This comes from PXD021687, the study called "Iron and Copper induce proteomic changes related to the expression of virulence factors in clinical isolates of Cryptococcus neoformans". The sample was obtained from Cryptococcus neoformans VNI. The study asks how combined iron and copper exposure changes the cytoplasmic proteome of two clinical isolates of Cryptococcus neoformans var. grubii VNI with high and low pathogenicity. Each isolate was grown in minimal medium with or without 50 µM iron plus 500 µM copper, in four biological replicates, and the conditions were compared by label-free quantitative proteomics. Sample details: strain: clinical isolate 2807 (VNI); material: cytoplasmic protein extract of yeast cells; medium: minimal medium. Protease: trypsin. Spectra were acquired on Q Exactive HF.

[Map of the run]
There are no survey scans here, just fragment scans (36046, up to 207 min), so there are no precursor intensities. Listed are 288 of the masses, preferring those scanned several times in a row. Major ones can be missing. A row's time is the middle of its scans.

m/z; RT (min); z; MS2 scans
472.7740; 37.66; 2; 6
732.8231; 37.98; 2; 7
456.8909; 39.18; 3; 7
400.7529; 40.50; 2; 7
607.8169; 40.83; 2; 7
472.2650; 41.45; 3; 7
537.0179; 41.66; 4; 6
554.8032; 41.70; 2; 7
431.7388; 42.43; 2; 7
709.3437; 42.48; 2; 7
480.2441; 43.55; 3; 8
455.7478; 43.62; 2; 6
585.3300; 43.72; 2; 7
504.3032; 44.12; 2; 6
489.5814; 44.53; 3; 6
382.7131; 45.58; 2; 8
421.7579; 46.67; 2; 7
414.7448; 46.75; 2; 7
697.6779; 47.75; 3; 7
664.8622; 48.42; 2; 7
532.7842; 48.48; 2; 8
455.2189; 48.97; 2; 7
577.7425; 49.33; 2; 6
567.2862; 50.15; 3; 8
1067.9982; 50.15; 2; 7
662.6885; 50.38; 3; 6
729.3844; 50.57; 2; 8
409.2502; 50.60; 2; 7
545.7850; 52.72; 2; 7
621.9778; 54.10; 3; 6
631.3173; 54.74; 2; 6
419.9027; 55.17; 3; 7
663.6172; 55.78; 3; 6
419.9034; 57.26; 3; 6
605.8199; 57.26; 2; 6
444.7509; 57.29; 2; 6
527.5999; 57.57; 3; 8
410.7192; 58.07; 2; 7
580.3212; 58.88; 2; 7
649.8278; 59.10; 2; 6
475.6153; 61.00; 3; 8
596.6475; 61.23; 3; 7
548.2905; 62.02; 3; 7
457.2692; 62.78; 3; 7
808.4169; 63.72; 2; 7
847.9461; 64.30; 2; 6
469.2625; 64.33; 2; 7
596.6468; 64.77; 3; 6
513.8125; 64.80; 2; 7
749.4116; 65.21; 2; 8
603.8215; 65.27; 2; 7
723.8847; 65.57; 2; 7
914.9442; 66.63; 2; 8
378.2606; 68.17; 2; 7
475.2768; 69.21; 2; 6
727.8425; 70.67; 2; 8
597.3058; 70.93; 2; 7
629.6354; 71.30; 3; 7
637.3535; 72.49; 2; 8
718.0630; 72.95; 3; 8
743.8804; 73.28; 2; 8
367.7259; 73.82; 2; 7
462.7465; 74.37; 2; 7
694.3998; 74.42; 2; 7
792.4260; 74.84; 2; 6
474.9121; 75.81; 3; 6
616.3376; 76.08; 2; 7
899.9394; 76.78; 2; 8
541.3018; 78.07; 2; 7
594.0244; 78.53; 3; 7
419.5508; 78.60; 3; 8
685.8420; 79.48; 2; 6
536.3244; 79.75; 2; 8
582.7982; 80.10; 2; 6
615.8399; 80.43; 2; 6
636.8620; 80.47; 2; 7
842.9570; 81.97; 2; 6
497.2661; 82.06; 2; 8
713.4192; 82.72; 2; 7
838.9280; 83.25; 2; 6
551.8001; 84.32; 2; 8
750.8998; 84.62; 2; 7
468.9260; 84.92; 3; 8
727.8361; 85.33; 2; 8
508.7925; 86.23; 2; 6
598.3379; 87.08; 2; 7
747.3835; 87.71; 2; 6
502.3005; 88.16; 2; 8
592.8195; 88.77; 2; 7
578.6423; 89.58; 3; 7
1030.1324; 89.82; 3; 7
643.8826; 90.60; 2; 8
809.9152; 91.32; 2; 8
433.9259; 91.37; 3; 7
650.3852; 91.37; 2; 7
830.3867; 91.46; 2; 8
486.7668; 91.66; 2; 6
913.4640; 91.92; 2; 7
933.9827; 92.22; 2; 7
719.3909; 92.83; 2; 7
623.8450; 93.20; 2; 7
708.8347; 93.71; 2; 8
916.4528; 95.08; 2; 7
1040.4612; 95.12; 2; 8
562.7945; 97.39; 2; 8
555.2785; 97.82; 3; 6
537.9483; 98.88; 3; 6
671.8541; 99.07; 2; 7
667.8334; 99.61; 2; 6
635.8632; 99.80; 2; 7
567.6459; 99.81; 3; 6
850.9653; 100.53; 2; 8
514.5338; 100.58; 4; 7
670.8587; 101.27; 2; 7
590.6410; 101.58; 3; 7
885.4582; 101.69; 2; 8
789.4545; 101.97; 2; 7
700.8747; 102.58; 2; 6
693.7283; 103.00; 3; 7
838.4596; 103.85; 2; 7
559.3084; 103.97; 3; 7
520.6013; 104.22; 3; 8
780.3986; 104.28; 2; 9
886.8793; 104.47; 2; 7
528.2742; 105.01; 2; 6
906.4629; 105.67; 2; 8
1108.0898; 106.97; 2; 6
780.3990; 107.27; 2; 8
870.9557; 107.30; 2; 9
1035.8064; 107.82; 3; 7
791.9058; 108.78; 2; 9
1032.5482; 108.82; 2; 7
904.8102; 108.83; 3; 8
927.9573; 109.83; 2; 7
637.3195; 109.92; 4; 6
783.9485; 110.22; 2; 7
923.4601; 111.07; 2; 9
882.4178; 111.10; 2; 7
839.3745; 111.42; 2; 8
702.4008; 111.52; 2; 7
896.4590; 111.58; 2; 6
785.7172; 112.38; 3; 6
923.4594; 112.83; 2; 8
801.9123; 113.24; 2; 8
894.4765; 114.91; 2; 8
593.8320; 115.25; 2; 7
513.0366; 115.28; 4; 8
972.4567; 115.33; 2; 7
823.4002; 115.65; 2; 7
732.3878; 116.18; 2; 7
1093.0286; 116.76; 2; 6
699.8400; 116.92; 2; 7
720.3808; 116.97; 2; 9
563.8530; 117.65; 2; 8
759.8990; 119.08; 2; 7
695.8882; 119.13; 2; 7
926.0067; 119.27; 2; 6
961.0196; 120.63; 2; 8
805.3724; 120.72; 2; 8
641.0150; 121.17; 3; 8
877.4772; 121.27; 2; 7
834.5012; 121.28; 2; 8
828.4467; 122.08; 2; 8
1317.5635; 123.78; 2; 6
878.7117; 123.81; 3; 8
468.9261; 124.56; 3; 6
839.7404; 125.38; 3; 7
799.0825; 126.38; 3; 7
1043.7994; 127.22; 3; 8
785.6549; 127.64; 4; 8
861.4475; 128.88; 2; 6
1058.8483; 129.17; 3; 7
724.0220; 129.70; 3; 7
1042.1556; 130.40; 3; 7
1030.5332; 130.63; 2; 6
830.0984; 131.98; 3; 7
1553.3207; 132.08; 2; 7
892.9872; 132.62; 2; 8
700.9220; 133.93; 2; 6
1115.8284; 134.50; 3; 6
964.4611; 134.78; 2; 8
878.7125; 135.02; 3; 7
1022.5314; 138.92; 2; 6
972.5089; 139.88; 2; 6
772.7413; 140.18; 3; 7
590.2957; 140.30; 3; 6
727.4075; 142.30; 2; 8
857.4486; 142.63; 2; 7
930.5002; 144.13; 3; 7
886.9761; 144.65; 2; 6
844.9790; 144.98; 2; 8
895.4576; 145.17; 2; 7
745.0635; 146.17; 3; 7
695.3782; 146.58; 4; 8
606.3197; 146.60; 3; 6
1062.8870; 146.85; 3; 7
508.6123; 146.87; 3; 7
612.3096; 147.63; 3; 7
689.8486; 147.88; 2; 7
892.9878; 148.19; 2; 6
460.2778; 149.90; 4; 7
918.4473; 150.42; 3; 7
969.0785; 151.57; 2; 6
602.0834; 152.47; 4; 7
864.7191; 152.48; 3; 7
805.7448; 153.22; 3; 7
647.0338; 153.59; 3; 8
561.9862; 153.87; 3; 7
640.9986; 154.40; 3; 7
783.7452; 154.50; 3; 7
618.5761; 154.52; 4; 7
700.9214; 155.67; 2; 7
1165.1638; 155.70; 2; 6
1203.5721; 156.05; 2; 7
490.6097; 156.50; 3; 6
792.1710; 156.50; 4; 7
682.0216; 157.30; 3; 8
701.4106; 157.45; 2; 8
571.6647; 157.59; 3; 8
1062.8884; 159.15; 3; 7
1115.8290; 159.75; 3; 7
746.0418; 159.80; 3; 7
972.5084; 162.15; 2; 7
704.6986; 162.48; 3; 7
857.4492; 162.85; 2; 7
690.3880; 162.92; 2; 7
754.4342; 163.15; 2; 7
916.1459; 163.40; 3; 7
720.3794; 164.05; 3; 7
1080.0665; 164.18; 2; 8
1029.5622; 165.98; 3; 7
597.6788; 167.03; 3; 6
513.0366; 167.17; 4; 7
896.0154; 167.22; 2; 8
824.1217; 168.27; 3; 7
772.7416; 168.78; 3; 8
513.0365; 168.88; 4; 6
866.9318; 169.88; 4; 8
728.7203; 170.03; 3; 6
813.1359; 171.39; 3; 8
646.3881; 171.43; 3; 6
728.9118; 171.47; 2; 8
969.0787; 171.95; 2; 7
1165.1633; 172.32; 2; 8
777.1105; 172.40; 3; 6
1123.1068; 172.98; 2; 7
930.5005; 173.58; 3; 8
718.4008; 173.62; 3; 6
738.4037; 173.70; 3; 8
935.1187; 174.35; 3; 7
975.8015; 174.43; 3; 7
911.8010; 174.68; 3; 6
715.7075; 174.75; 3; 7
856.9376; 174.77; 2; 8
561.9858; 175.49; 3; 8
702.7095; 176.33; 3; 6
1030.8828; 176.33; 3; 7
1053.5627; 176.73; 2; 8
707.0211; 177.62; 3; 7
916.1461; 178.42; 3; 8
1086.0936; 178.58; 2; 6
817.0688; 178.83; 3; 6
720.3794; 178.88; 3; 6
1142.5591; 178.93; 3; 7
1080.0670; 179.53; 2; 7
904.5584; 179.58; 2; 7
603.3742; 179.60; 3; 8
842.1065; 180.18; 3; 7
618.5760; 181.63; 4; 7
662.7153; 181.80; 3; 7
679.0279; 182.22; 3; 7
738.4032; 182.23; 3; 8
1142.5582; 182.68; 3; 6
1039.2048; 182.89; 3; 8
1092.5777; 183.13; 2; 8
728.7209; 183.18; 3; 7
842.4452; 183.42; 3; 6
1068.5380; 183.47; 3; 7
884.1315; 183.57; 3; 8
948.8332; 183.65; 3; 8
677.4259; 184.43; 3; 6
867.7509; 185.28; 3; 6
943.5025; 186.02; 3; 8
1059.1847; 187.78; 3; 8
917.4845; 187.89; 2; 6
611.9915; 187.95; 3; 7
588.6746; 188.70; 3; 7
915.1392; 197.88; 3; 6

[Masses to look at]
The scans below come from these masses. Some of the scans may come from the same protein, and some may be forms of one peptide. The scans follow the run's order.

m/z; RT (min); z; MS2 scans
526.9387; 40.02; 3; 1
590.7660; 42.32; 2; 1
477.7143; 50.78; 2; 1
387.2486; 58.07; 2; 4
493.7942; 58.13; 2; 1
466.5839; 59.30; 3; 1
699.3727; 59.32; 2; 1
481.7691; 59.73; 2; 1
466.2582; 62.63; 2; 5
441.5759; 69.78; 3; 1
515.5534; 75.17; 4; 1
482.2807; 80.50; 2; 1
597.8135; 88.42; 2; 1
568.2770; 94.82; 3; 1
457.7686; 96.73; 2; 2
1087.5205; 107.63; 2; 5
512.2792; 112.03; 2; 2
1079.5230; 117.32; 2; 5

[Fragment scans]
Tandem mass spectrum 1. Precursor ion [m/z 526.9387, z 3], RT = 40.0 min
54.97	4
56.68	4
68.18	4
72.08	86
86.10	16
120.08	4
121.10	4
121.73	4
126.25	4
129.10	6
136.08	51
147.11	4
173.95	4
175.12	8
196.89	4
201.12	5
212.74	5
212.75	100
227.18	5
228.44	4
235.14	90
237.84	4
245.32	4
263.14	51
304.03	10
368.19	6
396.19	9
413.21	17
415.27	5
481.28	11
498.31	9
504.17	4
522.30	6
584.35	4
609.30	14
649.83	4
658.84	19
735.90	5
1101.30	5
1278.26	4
Best hit: VYVTSQNHQYALR (probable)
Explained peaks: y1 (175.12), y4 (522.30), y10^2 (609.30), y11^2 (658.84), b2 (263.14), y11-H2O^2 (649.83), a2 (235.14), int. VT (201.12), imm V (72.08), imm L/I (86.10), imm Y (136.08)

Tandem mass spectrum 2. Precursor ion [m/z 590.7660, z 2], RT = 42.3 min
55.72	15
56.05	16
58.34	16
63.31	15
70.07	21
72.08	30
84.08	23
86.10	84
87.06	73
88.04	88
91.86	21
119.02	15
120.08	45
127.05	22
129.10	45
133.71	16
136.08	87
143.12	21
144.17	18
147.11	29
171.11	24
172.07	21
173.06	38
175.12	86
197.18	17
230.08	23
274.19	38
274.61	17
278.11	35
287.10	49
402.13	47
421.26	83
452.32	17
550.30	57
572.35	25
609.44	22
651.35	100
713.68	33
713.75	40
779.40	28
Best hit: DGNDQTEFVR (confident)
Explained peaks: y1 (175.12), y2 (274.19), y3 (421.26), y4 (550.30), y5 (651.35), y6 (779.40), b2 (173.06), b3 (287.10), b4 (402.13), a1 (88.04), int. GN (172.07), int. ND (230.08), imm V (72.08), imm N (87.06), imm F (120.08)

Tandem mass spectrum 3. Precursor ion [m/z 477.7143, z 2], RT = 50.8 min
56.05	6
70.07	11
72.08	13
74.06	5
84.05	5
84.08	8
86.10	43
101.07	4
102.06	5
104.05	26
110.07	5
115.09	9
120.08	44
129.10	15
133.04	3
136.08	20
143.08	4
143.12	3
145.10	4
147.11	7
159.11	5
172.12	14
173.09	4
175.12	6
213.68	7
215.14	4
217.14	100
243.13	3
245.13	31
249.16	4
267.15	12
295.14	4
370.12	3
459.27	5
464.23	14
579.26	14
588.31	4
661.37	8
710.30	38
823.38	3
Best hit: MIMDSAMR (confident)
Explained peaks: y1 (175.12), y4 (464.23), y5 (579.26), y6 (710.30), y7 (823.38), b2 (245.13), a2 (217.14), imm L/I (86.10), imm M (104.05)

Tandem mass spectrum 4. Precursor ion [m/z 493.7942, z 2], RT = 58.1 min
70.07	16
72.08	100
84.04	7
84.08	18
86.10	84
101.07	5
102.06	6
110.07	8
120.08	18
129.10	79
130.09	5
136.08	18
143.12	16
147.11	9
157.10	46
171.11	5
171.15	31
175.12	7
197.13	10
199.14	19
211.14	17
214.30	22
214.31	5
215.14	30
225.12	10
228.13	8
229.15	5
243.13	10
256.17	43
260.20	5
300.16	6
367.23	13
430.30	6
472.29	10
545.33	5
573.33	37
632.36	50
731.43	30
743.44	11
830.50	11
Best hit: GVVVSDVALK (probable)
Explained peaks: y1 (147.11), y2 (260.20), y4 (430.30), y5 (545.33), y6 (632.36), y7 (731.43), y8 (830.50), b2 (157.10), b3 (256.17), y1-NH3 (130.09), a2 (129.10), int. VA-CO (143.12), int. VA (171.11), int. VV-CO (171.15), int. VV (199.14), imm V (72.08), imm K-NH3 (84.08), imm L/I (86.10)

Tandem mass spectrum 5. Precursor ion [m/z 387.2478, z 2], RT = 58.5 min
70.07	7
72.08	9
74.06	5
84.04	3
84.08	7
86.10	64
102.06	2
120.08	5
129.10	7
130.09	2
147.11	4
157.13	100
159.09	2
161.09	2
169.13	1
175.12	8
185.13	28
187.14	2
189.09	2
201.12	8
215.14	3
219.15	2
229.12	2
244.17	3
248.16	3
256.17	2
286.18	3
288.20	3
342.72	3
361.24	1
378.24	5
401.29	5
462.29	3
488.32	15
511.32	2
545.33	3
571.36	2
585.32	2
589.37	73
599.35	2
Best hit: AITSLLR (confident)
Explained peaks: y1 (175.12), y2 (288.20), y3 (401.29), y4 (488.32), y5 (589.37), b2 (185.13), b3 (286.18), y5-H2O (571.36), y6-H2O^2 (342.72), a2 (157.13), precursor-H2O^2 (378.24), int. TS-CO (161.09), int. IT-CO (187.14), int. TS (189.09), int. SL (201.12), int. IT (215.14), imm T (74.06), imm L/I (86.10)

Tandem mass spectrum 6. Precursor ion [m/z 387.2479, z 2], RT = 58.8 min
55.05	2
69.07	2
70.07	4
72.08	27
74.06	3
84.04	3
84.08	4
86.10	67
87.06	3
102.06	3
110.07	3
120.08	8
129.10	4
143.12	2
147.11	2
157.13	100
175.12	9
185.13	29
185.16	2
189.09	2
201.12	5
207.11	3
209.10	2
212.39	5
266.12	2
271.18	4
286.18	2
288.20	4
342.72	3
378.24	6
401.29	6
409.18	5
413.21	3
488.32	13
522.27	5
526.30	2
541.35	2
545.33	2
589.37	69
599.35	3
The same precursor as scan 5 and at about the same time. The peaks in common include that scan's b2, b3, y1, y2, y3, y4 and y5.
Best hit: AITSLLR (probable)
Explained peaks: y1 (175.12), y2 (288.20), y3 (401.29), y4 (488.32), y5 (589.37), b2 (185.13), b3 (286.18), y2-NH3 (271.18), y6-H2O^2 (342.72), a2 (157.13), precursor-H2O^2 (378.24), int. TS (189.09), int. SL (201.12), imm T (74.06), imm L/I (86.10)

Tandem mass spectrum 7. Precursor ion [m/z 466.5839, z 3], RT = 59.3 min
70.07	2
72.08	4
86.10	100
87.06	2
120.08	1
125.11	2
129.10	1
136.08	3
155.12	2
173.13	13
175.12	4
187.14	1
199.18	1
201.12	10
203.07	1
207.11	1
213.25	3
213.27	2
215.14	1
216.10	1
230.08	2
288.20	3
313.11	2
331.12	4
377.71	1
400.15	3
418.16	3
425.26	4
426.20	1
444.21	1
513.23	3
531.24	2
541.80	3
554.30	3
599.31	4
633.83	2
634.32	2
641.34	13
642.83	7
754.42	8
Best hit: LSDNTLLSEHLR (confident)
Explained peaks: y1 (175.12), y2 (288.20), y3 (425.26), y4 (554.30), y5 (641.34), y6 (754.42), y6^2 (377.71), y9^2 (541.80), y10^2 (599.31), y11^2 (642.83), b2 (201.12), b5 (531.24), y11-H2O^2 (633.83), y11-NH3^2 (634.32), b5-H2O (513.23), a2 (173.13), int. TL-CO (187.14), int. SD (203.07), int. TL (215.14), int. NT (216.10), int. DN (230.08), int. DNT-H2O (313.11), int. DNT (331.12), int. SDNT (418.16), int. DNTL (444.21), imm L/I (86.10), imm N (87.06)

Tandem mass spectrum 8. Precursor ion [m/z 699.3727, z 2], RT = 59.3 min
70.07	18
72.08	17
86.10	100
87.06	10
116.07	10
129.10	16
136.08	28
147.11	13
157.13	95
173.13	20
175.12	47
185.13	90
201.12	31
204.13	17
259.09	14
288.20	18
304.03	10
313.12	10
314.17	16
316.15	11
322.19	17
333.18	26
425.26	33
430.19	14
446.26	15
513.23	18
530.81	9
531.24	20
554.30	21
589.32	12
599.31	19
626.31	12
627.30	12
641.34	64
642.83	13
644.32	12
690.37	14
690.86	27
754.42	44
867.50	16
Same neutral mass as scan 7, at another charge and at about the same time. Shared peaks include scan 7's y1, y2, y3, y4, y5, y6, y10^2 and y11^2.
Best hit: LSDNTLLSEHLR (confident)
Explained peaks: y1 (175.12), y2 (288.20), y3 (425.26), y4 (554.30), y5 (641.34), y6 (754.42), y7 (867.50), y10^2 (599.31), y11^2 (642.83), b2 (201.12), b3 (316.15), b4 (430.19), b5 (531.24), b6 (644.32), b5-H2O (513.23), b6-H2O (626.31), b6-NH3 (627.30), a2 (173.13), precursor-H2O^2 (690.37), precursor-NH3^2 (690.86), imm L/I (86.10), imm N (87.06)

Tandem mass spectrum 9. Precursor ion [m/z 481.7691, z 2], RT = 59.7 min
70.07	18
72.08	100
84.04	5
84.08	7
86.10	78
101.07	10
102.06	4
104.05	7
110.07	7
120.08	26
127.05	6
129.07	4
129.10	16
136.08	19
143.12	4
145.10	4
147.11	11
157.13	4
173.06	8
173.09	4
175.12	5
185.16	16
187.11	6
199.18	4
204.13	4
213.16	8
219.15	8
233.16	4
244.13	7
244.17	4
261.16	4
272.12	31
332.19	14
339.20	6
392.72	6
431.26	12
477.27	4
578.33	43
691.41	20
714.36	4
Best hit: GDVIFVGAGK (confident)
Explained peaks: y1 (147.11), y2 (204.13), y4 (332.19), y5 (431.26), y6 (578.33), y7 (691.41), b2 (173.06), b3 (272.12), y1-H2O (129.10), y2-NH3 (187.11), a3 (244.13), int. GA-CO (101.07), int. GA (129.07), int. VI-CO (185.16), int. VI (213.16), int. IF-CO (233.16), int. IF (261.16), imm V (72.08), imm K-NH3 (84.08), imm L/I (86.10), imm F (120.08)

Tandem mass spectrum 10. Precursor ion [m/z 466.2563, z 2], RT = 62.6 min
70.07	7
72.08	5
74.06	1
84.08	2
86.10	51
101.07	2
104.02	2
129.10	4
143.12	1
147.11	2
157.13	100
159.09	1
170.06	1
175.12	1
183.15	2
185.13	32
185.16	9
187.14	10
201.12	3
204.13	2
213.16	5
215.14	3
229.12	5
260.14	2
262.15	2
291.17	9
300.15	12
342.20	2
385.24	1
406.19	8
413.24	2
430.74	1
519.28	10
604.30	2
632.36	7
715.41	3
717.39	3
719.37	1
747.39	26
Best hit: AIDLLDSGK (confident)
Explained peaks: y1 (147.11), y2 (204.13), y3 (291.17), y4 (406.19), y5 (519.28), y5^2 (260.14), y6 (632.36), y7 (747.39), y8^2 (430.74), b2 (185.13), b3 (300.15), b4 (413.24), y1-H2O (129.10), a2 (157.13), a4 (385.24), int. ID-CO (201.12), int. ID (229.12), int. IDL (342.20), imm K-NH3 (84.08), imm L/I (86.10)

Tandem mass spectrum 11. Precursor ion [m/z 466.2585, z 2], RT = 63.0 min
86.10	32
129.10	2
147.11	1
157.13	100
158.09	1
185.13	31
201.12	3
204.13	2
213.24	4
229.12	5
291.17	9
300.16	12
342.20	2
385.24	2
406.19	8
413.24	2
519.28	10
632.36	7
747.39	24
Same precursor as scan 10 and at about the same time. Recurring here: that scan's b4, y1, y2, y3, y4, y5, y6 and y7.
Best hit: AIDLLDSGK (confident)
Explained peaks: y1 (147.11), y2 (204.13), y3 (291.17), y4 (406.19), y5 (519.28), y6 (632.36), y7 (747.39), b2 (185.13), b3 (300.16), b4 (413.24), y1-H2O (129.10), a2 (157.13), a4 (385.24), int. ID-CO (201.12), int. ID (229.12), int. IDL (342.20), imm L/I (86.10)

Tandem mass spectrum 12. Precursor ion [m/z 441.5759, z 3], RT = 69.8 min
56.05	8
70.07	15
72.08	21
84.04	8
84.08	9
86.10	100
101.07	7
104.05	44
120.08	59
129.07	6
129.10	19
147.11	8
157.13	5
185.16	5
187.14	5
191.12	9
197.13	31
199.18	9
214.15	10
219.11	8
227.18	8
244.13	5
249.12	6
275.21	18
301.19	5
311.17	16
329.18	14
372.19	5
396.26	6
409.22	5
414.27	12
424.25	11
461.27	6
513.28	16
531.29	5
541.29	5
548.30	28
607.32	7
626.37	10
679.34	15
Best hit: QIFAALMSADKK (confident)
Explained peaks: y1 (147.11), y2 (275.21), y4 (461.27), y5 (548.30), y6 (679.34), y10^2 (541.29), b5 (531.29), y1-H2O (129.10), b3-NH3 (372.19), b5-H2O (513.28), b6-H2O (626.37), a1 (101.07), a2 (214.15), int. FA-CO (191.12), int. FA (219.11), int. DK (244.13), imm Q-NH3 (84.04), imm K-NH3 (84.08), imm L/I (86.10), imm M (104.05), imm F (120.08)

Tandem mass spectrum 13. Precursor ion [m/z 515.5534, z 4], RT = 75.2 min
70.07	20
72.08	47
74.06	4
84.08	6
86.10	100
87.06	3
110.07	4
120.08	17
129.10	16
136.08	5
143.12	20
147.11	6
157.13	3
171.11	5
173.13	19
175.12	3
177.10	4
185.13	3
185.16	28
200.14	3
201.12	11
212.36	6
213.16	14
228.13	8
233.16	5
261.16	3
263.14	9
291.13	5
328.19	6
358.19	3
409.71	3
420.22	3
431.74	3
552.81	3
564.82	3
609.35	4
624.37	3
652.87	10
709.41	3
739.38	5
Best hit: VLSIGTALSIQAHPDKPLAK (probable)
Explained peaks: y1 (147.11), y1^2 (74.06), y10^2 (552.81), y11^2 (609.35), y12^2 (652.87), y13^2 (709.41), b2 (213.16), y1-H2O (129.10), y2-H2O (200.14), y2-NH3 (201.12), b7-H2O (624.37), a2 (185.16), int. IG-CO (143.12), int. AL-CO (157.13), int. IG (171.11), int. AL (185.13), imm P (70.07), imm V (72.08), imm K-NH3 (84.08), imm L/I (86.10), imm H (110.07)

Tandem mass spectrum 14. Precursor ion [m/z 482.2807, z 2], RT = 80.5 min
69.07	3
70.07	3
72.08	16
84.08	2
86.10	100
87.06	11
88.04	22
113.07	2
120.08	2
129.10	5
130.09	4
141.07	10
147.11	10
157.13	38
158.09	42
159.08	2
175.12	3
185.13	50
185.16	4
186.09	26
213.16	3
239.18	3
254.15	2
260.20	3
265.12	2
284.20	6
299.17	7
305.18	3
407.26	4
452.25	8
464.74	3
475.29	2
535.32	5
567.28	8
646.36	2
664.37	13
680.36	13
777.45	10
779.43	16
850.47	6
Best hit: IAVLDFGTK (confident)
Explained peaks: y1 (147.11), y3 (305.18), y4 (452.25), y5 (567.28), y6 (680.36), y7 (779.43), y8 (850.47), b2 (185.13), b3 (284.20), y1-H2O (129.10), y1-NH3 (130.09), a2 (157.13), int. GT-H2O (141.07), int. GT (159.08), int. VL-CO (185.16), int. VL (213.16), imm V (72.08), imm K-NH3 (84.08), imm L/I (86.10), imm D (88.04), imm F (120.08)
Likely co-fragmented peptide: NALEQFLK (2+, m/z 481.77): b2 (186.09), y2 (260.20), b3 (299.17), y3 (407.26), y4 (535.32), y5 (664.37), y6 (777.45)

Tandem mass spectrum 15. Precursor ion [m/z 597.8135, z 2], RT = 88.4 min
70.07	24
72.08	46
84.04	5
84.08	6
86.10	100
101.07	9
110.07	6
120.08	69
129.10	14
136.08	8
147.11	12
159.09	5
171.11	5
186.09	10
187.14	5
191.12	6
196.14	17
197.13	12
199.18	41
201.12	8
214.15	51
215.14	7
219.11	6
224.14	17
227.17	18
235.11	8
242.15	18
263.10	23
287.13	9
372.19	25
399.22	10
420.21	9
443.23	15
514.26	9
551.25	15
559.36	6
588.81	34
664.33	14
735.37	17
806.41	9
Against scan 12, this peptide measures about 128.09 Da lighter. Shared peaks include that scan's y1. Shifted by that mass: that scan's y5 to 420.21 (y4 here), y6 to 551.25 (y5 here).
Best hit: QIFAALMSADK (confident)
Explained peaks: y1 (147.11), y4 (420.21), y5 (551.25), y6 (664.33), y7 (735.37), y8 (806.41), b2 (242.15), y1-H2O (129.10), b2-H2O (224.14), b3-NH3 (372.19), b4-NH3 (443.23), b5-NH3 (514.26), a1 (101.07), a2 (214.15), precursor-H2O^2 (588.81), int. FA-CO (191.12), int. FA (219.11), imm Q-NH3 (84.04), imm K-NH3 (84.08), imm L/I (86.10), imm F (120.08)

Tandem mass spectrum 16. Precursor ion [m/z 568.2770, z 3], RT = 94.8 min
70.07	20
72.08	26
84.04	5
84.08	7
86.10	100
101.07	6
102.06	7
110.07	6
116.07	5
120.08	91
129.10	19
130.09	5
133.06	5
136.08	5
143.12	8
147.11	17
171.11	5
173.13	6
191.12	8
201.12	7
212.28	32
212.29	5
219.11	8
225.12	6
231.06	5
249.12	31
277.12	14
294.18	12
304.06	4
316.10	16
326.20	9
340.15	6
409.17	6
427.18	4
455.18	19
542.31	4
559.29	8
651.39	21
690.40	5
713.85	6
Best hit: FEDC(cam)KDGSLPFLFK (probable)
Explained peaks: y1 (147.11), y2 (294.18), y5 (651.39), y5^2 (326.20), y12^2 (713.85), b2 (277.12), y1-H2O (129.10), y1-NH3 (130.09), a2 (249.12), int. SL-CO (173.13), int. SL (201.12), imm P (70.07), imm E-H2O (84.04), imm K-NH3 (84.08), imm L/I (86.10), imm E (102.06), imm F (120.08)

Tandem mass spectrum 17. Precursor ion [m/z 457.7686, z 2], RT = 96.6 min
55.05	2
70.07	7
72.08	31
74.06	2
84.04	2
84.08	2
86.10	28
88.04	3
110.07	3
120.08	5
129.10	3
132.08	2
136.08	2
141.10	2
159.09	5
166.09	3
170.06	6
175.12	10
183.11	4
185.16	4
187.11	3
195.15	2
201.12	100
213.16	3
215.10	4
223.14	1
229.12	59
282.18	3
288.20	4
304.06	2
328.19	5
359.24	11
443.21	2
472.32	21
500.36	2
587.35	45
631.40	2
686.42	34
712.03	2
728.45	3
Best hit: DLVDLALR (confident)
Explained peaks: y1 (175.12), y2 (288.20), y3 (359.24), y4 (472.32), y5 (587.35), y6 (686.42), b2 (229.12), b3 (328.19), b4 (443.21), a1 (88.04), a2 (201.12), int. LV-CO (185.16), int. VD-CO (187.11), int. LV (213.16), int. VD (215.10), imm V (72.08), imm L/I (86.10)

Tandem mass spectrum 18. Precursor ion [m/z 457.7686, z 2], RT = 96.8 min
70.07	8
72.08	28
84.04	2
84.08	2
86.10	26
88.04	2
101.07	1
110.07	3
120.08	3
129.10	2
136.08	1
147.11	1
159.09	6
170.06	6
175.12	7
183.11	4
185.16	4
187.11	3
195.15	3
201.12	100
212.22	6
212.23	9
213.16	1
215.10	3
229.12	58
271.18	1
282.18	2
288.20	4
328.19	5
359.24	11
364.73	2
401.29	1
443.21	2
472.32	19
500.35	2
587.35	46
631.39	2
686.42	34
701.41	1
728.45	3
The same precursor as scan 17 and at about the same time. Recurring here: that scan's b3, b4, y1, y2, y3, y4, y5 and y6.
Best hit: DLVDLALR (confident)
Explained peaks: y1 (175.12), y2 (288.20), y3 (359.24), y4 (472.32), y5 (587.35), y6 (686.42), b2 (229.12), b3 (328.19), b4 (443.21), y2-NH3 (271.18), a1 (88.04), a2 (201.12), int. LV-CO (185.16), int. VD-CO (187.11), int. LV (213.16), int. VD (215.10), imm V (72.08), imm L/I (86.10)

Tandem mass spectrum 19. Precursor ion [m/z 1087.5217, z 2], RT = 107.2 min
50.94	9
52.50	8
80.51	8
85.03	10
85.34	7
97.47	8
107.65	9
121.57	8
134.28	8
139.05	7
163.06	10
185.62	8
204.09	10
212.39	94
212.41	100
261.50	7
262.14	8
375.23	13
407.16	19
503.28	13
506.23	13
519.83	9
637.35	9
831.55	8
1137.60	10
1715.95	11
Best hit: TTGM(ox)VTDVFPLSDYQGALDK (probable)
Explained peaks: y2 (262.14), y3 (375.23), y5 (503.28), b4 (407.16), b5 (506.23)

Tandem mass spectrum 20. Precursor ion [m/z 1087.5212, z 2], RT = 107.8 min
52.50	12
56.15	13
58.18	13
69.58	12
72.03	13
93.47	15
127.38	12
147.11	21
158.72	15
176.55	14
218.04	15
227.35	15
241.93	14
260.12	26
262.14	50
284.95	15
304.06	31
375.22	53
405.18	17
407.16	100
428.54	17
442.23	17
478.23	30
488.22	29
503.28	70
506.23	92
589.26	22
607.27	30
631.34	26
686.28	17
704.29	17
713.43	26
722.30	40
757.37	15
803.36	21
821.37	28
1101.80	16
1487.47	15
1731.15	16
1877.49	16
Same precursor as scan 19. The peaks in common include that scan's b4, b5, y2, y3 and y5.
Best hit: TTGM(ox)VTDVFPLSDYQGALDK (confident)
Explained peaks: y1 (147.11), y2 (262.14), y3 (375.22), y5 (503.28), y6 (631.34), b3 (260.12), b4 (407.16), b5 (506.23), b6 (607.27), b7 (722.30), b8 (821.37), b5-CH4SO (442.23), b5-H2O (488.22), b6-H2O (589.26), b7-H2O (704.29), b8-CH4SO (757.37), b8-H2O (803.36), a5 (478.23), int. TGM(ox)V (405.18)

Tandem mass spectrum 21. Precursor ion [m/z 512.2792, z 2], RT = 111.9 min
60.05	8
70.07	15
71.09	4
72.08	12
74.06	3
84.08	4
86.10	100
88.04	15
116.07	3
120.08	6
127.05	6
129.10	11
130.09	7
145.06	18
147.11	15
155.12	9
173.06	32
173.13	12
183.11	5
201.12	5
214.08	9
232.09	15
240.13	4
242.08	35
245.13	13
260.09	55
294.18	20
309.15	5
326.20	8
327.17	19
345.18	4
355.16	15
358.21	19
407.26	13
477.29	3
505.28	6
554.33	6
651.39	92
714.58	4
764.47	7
Compared with scan 16, this peptide measures about 679.27 Da lighter. Shared peaks include that scan's y1, y2, y5 and y5^2.
Best hit: DGSLPFLFK (confident)
Explained peaks: y1 (147.11), y2 (294.18), y3 (407.26), y4 (554.33), y5 (651.39), y5^2 (326.20), y6 (764.47), b2 (173.06), b3 (260.09), y1-H2O (129.10), y1-NH3 (130.09), b3-H2O (242.08), b4-H2O (355.16), a1 (88.04), a2 (145.06), a3 (232.09), int. SL-CO (173.13), int. SL-H2O (183.11), int. SL (201.12), int. PF (245.13), int. LPF (358.21), int. PFLF (505.28), imm S (60.05), imm P (70.07), imm K-NH3 (84.08), imm L/I (86.10), imm F (120.08)

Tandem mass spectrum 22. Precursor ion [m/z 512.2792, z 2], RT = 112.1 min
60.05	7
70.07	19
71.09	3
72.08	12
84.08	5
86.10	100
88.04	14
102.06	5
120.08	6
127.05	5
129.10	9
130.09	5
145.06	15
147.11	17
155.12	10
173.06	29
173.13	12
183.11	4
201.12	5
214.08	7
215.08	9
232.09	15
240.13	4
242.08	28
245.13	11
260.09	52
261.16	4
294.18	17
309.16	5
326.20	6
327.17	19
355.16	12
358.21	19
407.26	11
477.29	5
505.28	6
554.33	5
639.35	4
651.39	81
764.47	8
Same precursor as scan 21 and at about the same time. Shared peaks include that scan's b3, y1, y2, y3, y4, y5, y5^2 and y6.
Best hit: DGSLPFLFK (confident)
Explained peaks: y1 (147.11), y2 (294.18), y3 (407.26), y4 (554.33), y5 (651.39), y5^2 (326.20), y6 (764.47), b2 (173.06), b3 (260.09), y1-H2O (129.10), y1-NH3 (130.09), b3-H2O (242.08), b4-H2O (355.16), a1 (88.04), a2 (145.06), a3 (232.09), int. SL-CO (173.13), int. SL-H2O (183.11), int. SL (201.12), int. PF (245.13), int. LPF (358.21), int. PFLF (505.28), imm S (60.05), imm P (70.07), imm K-NH3 (84.08), imm L/I (86.10), imm F (120.08)

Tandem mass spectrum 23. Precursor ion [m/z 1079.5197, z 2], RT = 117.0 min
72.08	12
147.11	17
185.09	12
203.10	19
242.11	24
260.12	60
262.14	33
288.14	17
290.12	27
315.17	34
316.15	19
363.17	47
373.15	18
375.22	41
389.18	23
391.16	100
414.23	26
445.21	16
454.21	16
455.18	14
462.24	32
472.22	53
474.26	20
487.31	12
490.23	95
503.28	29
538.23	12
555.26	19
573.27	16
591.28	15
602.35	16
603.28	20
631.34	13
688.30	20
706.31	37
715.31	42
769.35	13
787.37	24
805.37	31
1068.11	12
Relative to scan 20, the neutral mass is about 16.00 Da lighter. Recurring here: scan 20's b3, y1, y2, y3, y5 and y6. Shifted by that mass: that scan's b4 to 391.16, b5 to 490.23, b6 to 591.28, b7 to 706.31, b8 to 805.37.
Best hit: TTGMVTDVFPLSDYQGALDK (confident)
Explained peaks: y1 (147.11), y2 (262.14), y3 (375.22), y5 (503.28), y6 (631.34), b2 (203.10), b3 (260.12), b4 (391.16), b5 (490.23), b6 (591.28), b7 (706.31), b8 (805.37), b2-H2O (185.09), b3-H2O (242.11), b4-H2O (373.15), b5-H2O (472.22), b6-H2O (573.27), b7-H2O (688.30), b8-H2O (787.37), a4 (363.17), a5 (462.24), int. GMV (288.14), int. TGM (290.12), int. VTD (316.15), int. TGMV (389.18), imm V (72.08)

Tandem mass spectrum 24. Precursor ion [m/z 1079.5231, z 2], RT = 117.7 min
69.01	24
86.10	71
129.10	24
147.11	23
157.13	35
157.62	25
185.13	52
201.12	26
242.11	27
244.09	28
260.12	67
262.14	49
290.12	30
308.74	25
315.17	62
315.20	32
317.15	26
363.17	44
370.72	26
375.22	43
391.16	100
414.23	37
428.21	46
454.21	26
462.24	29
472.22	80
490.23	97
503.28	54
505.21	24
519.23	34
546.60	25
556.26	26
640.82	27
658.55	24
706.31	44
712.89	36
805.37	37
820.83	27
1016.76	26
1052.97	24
The same precursor as scan 23. The peaks in common include that scan's b4, b5, b7, b8, y1, y2, y3 and y5.
Best hit: TTGMVTDVFPLSDYQGALDK (probable)
Explained peaks: y1 (147.11), y2 (262.14), y3 (375.22), y5 (503.28), b3 (260.12), b4 (391.16), b5 (490.23), b7 (706.31), b8 (805.37), y1-H2O (129.10), b3-H2O (242.11), b5-H2O (472.22), a4 (363.17), a5 (462.24), int. AL-CO (157.13), int. AL (185.13), int. VT (201.12), int. TGM (290.12), imm L/I (86.10)

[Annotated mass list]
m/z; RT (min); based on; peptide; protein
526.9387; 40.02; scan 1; VYVTSQNHQYALR; Carbamoyl phosphate synthase arginine-specific small chain (J9VP08)
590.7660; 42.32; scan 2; DGNDQTEFVR; Mannose-6-phosphate isomerase (J9VS07)
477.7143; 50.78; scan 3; MIMDSAMR; Carbamoyl phosphate synthase arginine-specific small chain (J9VP08)
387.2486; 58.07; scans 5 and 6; AITSLLR; Carbamoyl phosphate synthase arginine-specific small chain (J9VP08)
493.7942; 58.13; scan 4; GVVVSDVALK; Carbamoyl phosphate synthase arginine-specific small chain (J9VP08)
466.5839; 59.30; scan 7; LSDNTLLSEHLR; Mannose-6-phosphate isomerase (J9VS07)
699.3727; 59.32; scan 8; LSDNTLLSEHLR; Mannose-6-phosphate isomerase (J9VS07)
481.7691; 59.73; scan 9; GDVIFVGAGK; Mannose-6-phosphate isomerase (J9VS07)
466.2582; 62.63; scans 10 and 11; AIDLLDSGK; Chlorophyll synthesis pathway protein BchC (J9VU15)
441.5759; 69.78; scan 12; QIFAALMSADKK; Mannose-6-phosphate isomerase (J9VS07)
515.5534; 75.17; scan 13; VLSIGTALSIQAHPDKPLAK; Mannose-6-phosphate isomerase (J9VS07)
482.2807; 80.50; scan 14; IAVLDFGTK; Carbamoyl phosphate synthase arginine-specific small chain (J9VP08)
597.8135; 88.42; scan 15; QIFAALMSADK; Mannose-6-phosphate isomerase (J9VS07)
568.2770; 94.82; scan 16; FEDC(cam)KDGSLPFLFK; Mannose-6-phosphate isomerase (J9VS07)
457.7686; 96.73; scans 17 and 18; DLVDLALR; Mannose-6-phosphate isomerase (J9VS07)
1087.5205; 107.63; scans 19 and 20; TTGM(ox)VTDVFPLSDYQGALDK; Chlorophyll synthesis pathway protein BchC (J9VU15)
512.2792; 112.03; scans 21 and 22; DGSLPFLFK; Mannose-6-phosphate isomerase (J9VS07)
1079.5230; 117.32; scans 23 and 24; TTGMVTDVFPLSDYQGALDK; Chlorophyll synthesis pathway protein BchC (J9VU15)

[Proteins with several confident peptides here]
- Scans 1, 3, 4, 5, 6 and 14: 5 peptides of Carbamoyl phosphate synthase arginine-specific small chain (CNAG_00976, J9VP08). These scans cover residues 127-136, 165-171, 225-233, 277-284 and 342-354 of its 446 residues.
- Scans 2, 7, 8, 9, 12, 13, 15, 16, 17, 18, 21 and 22: 9 peptides of Mannose-6-phosphate isomerase (CNAG_04312, J9VS07). These scans cover residues 60-71, 85-118, 212-223, 248-255 and 396-415 of its 434 residues.
- Scans 10, 11, 19, 20, 23 and 24: 2 peptides of Chlorophyll synthesis pathway protein BchC (CNAG_01558, J9VU15). These scans cover residues 302-310 and 313-332 of its 349 residues.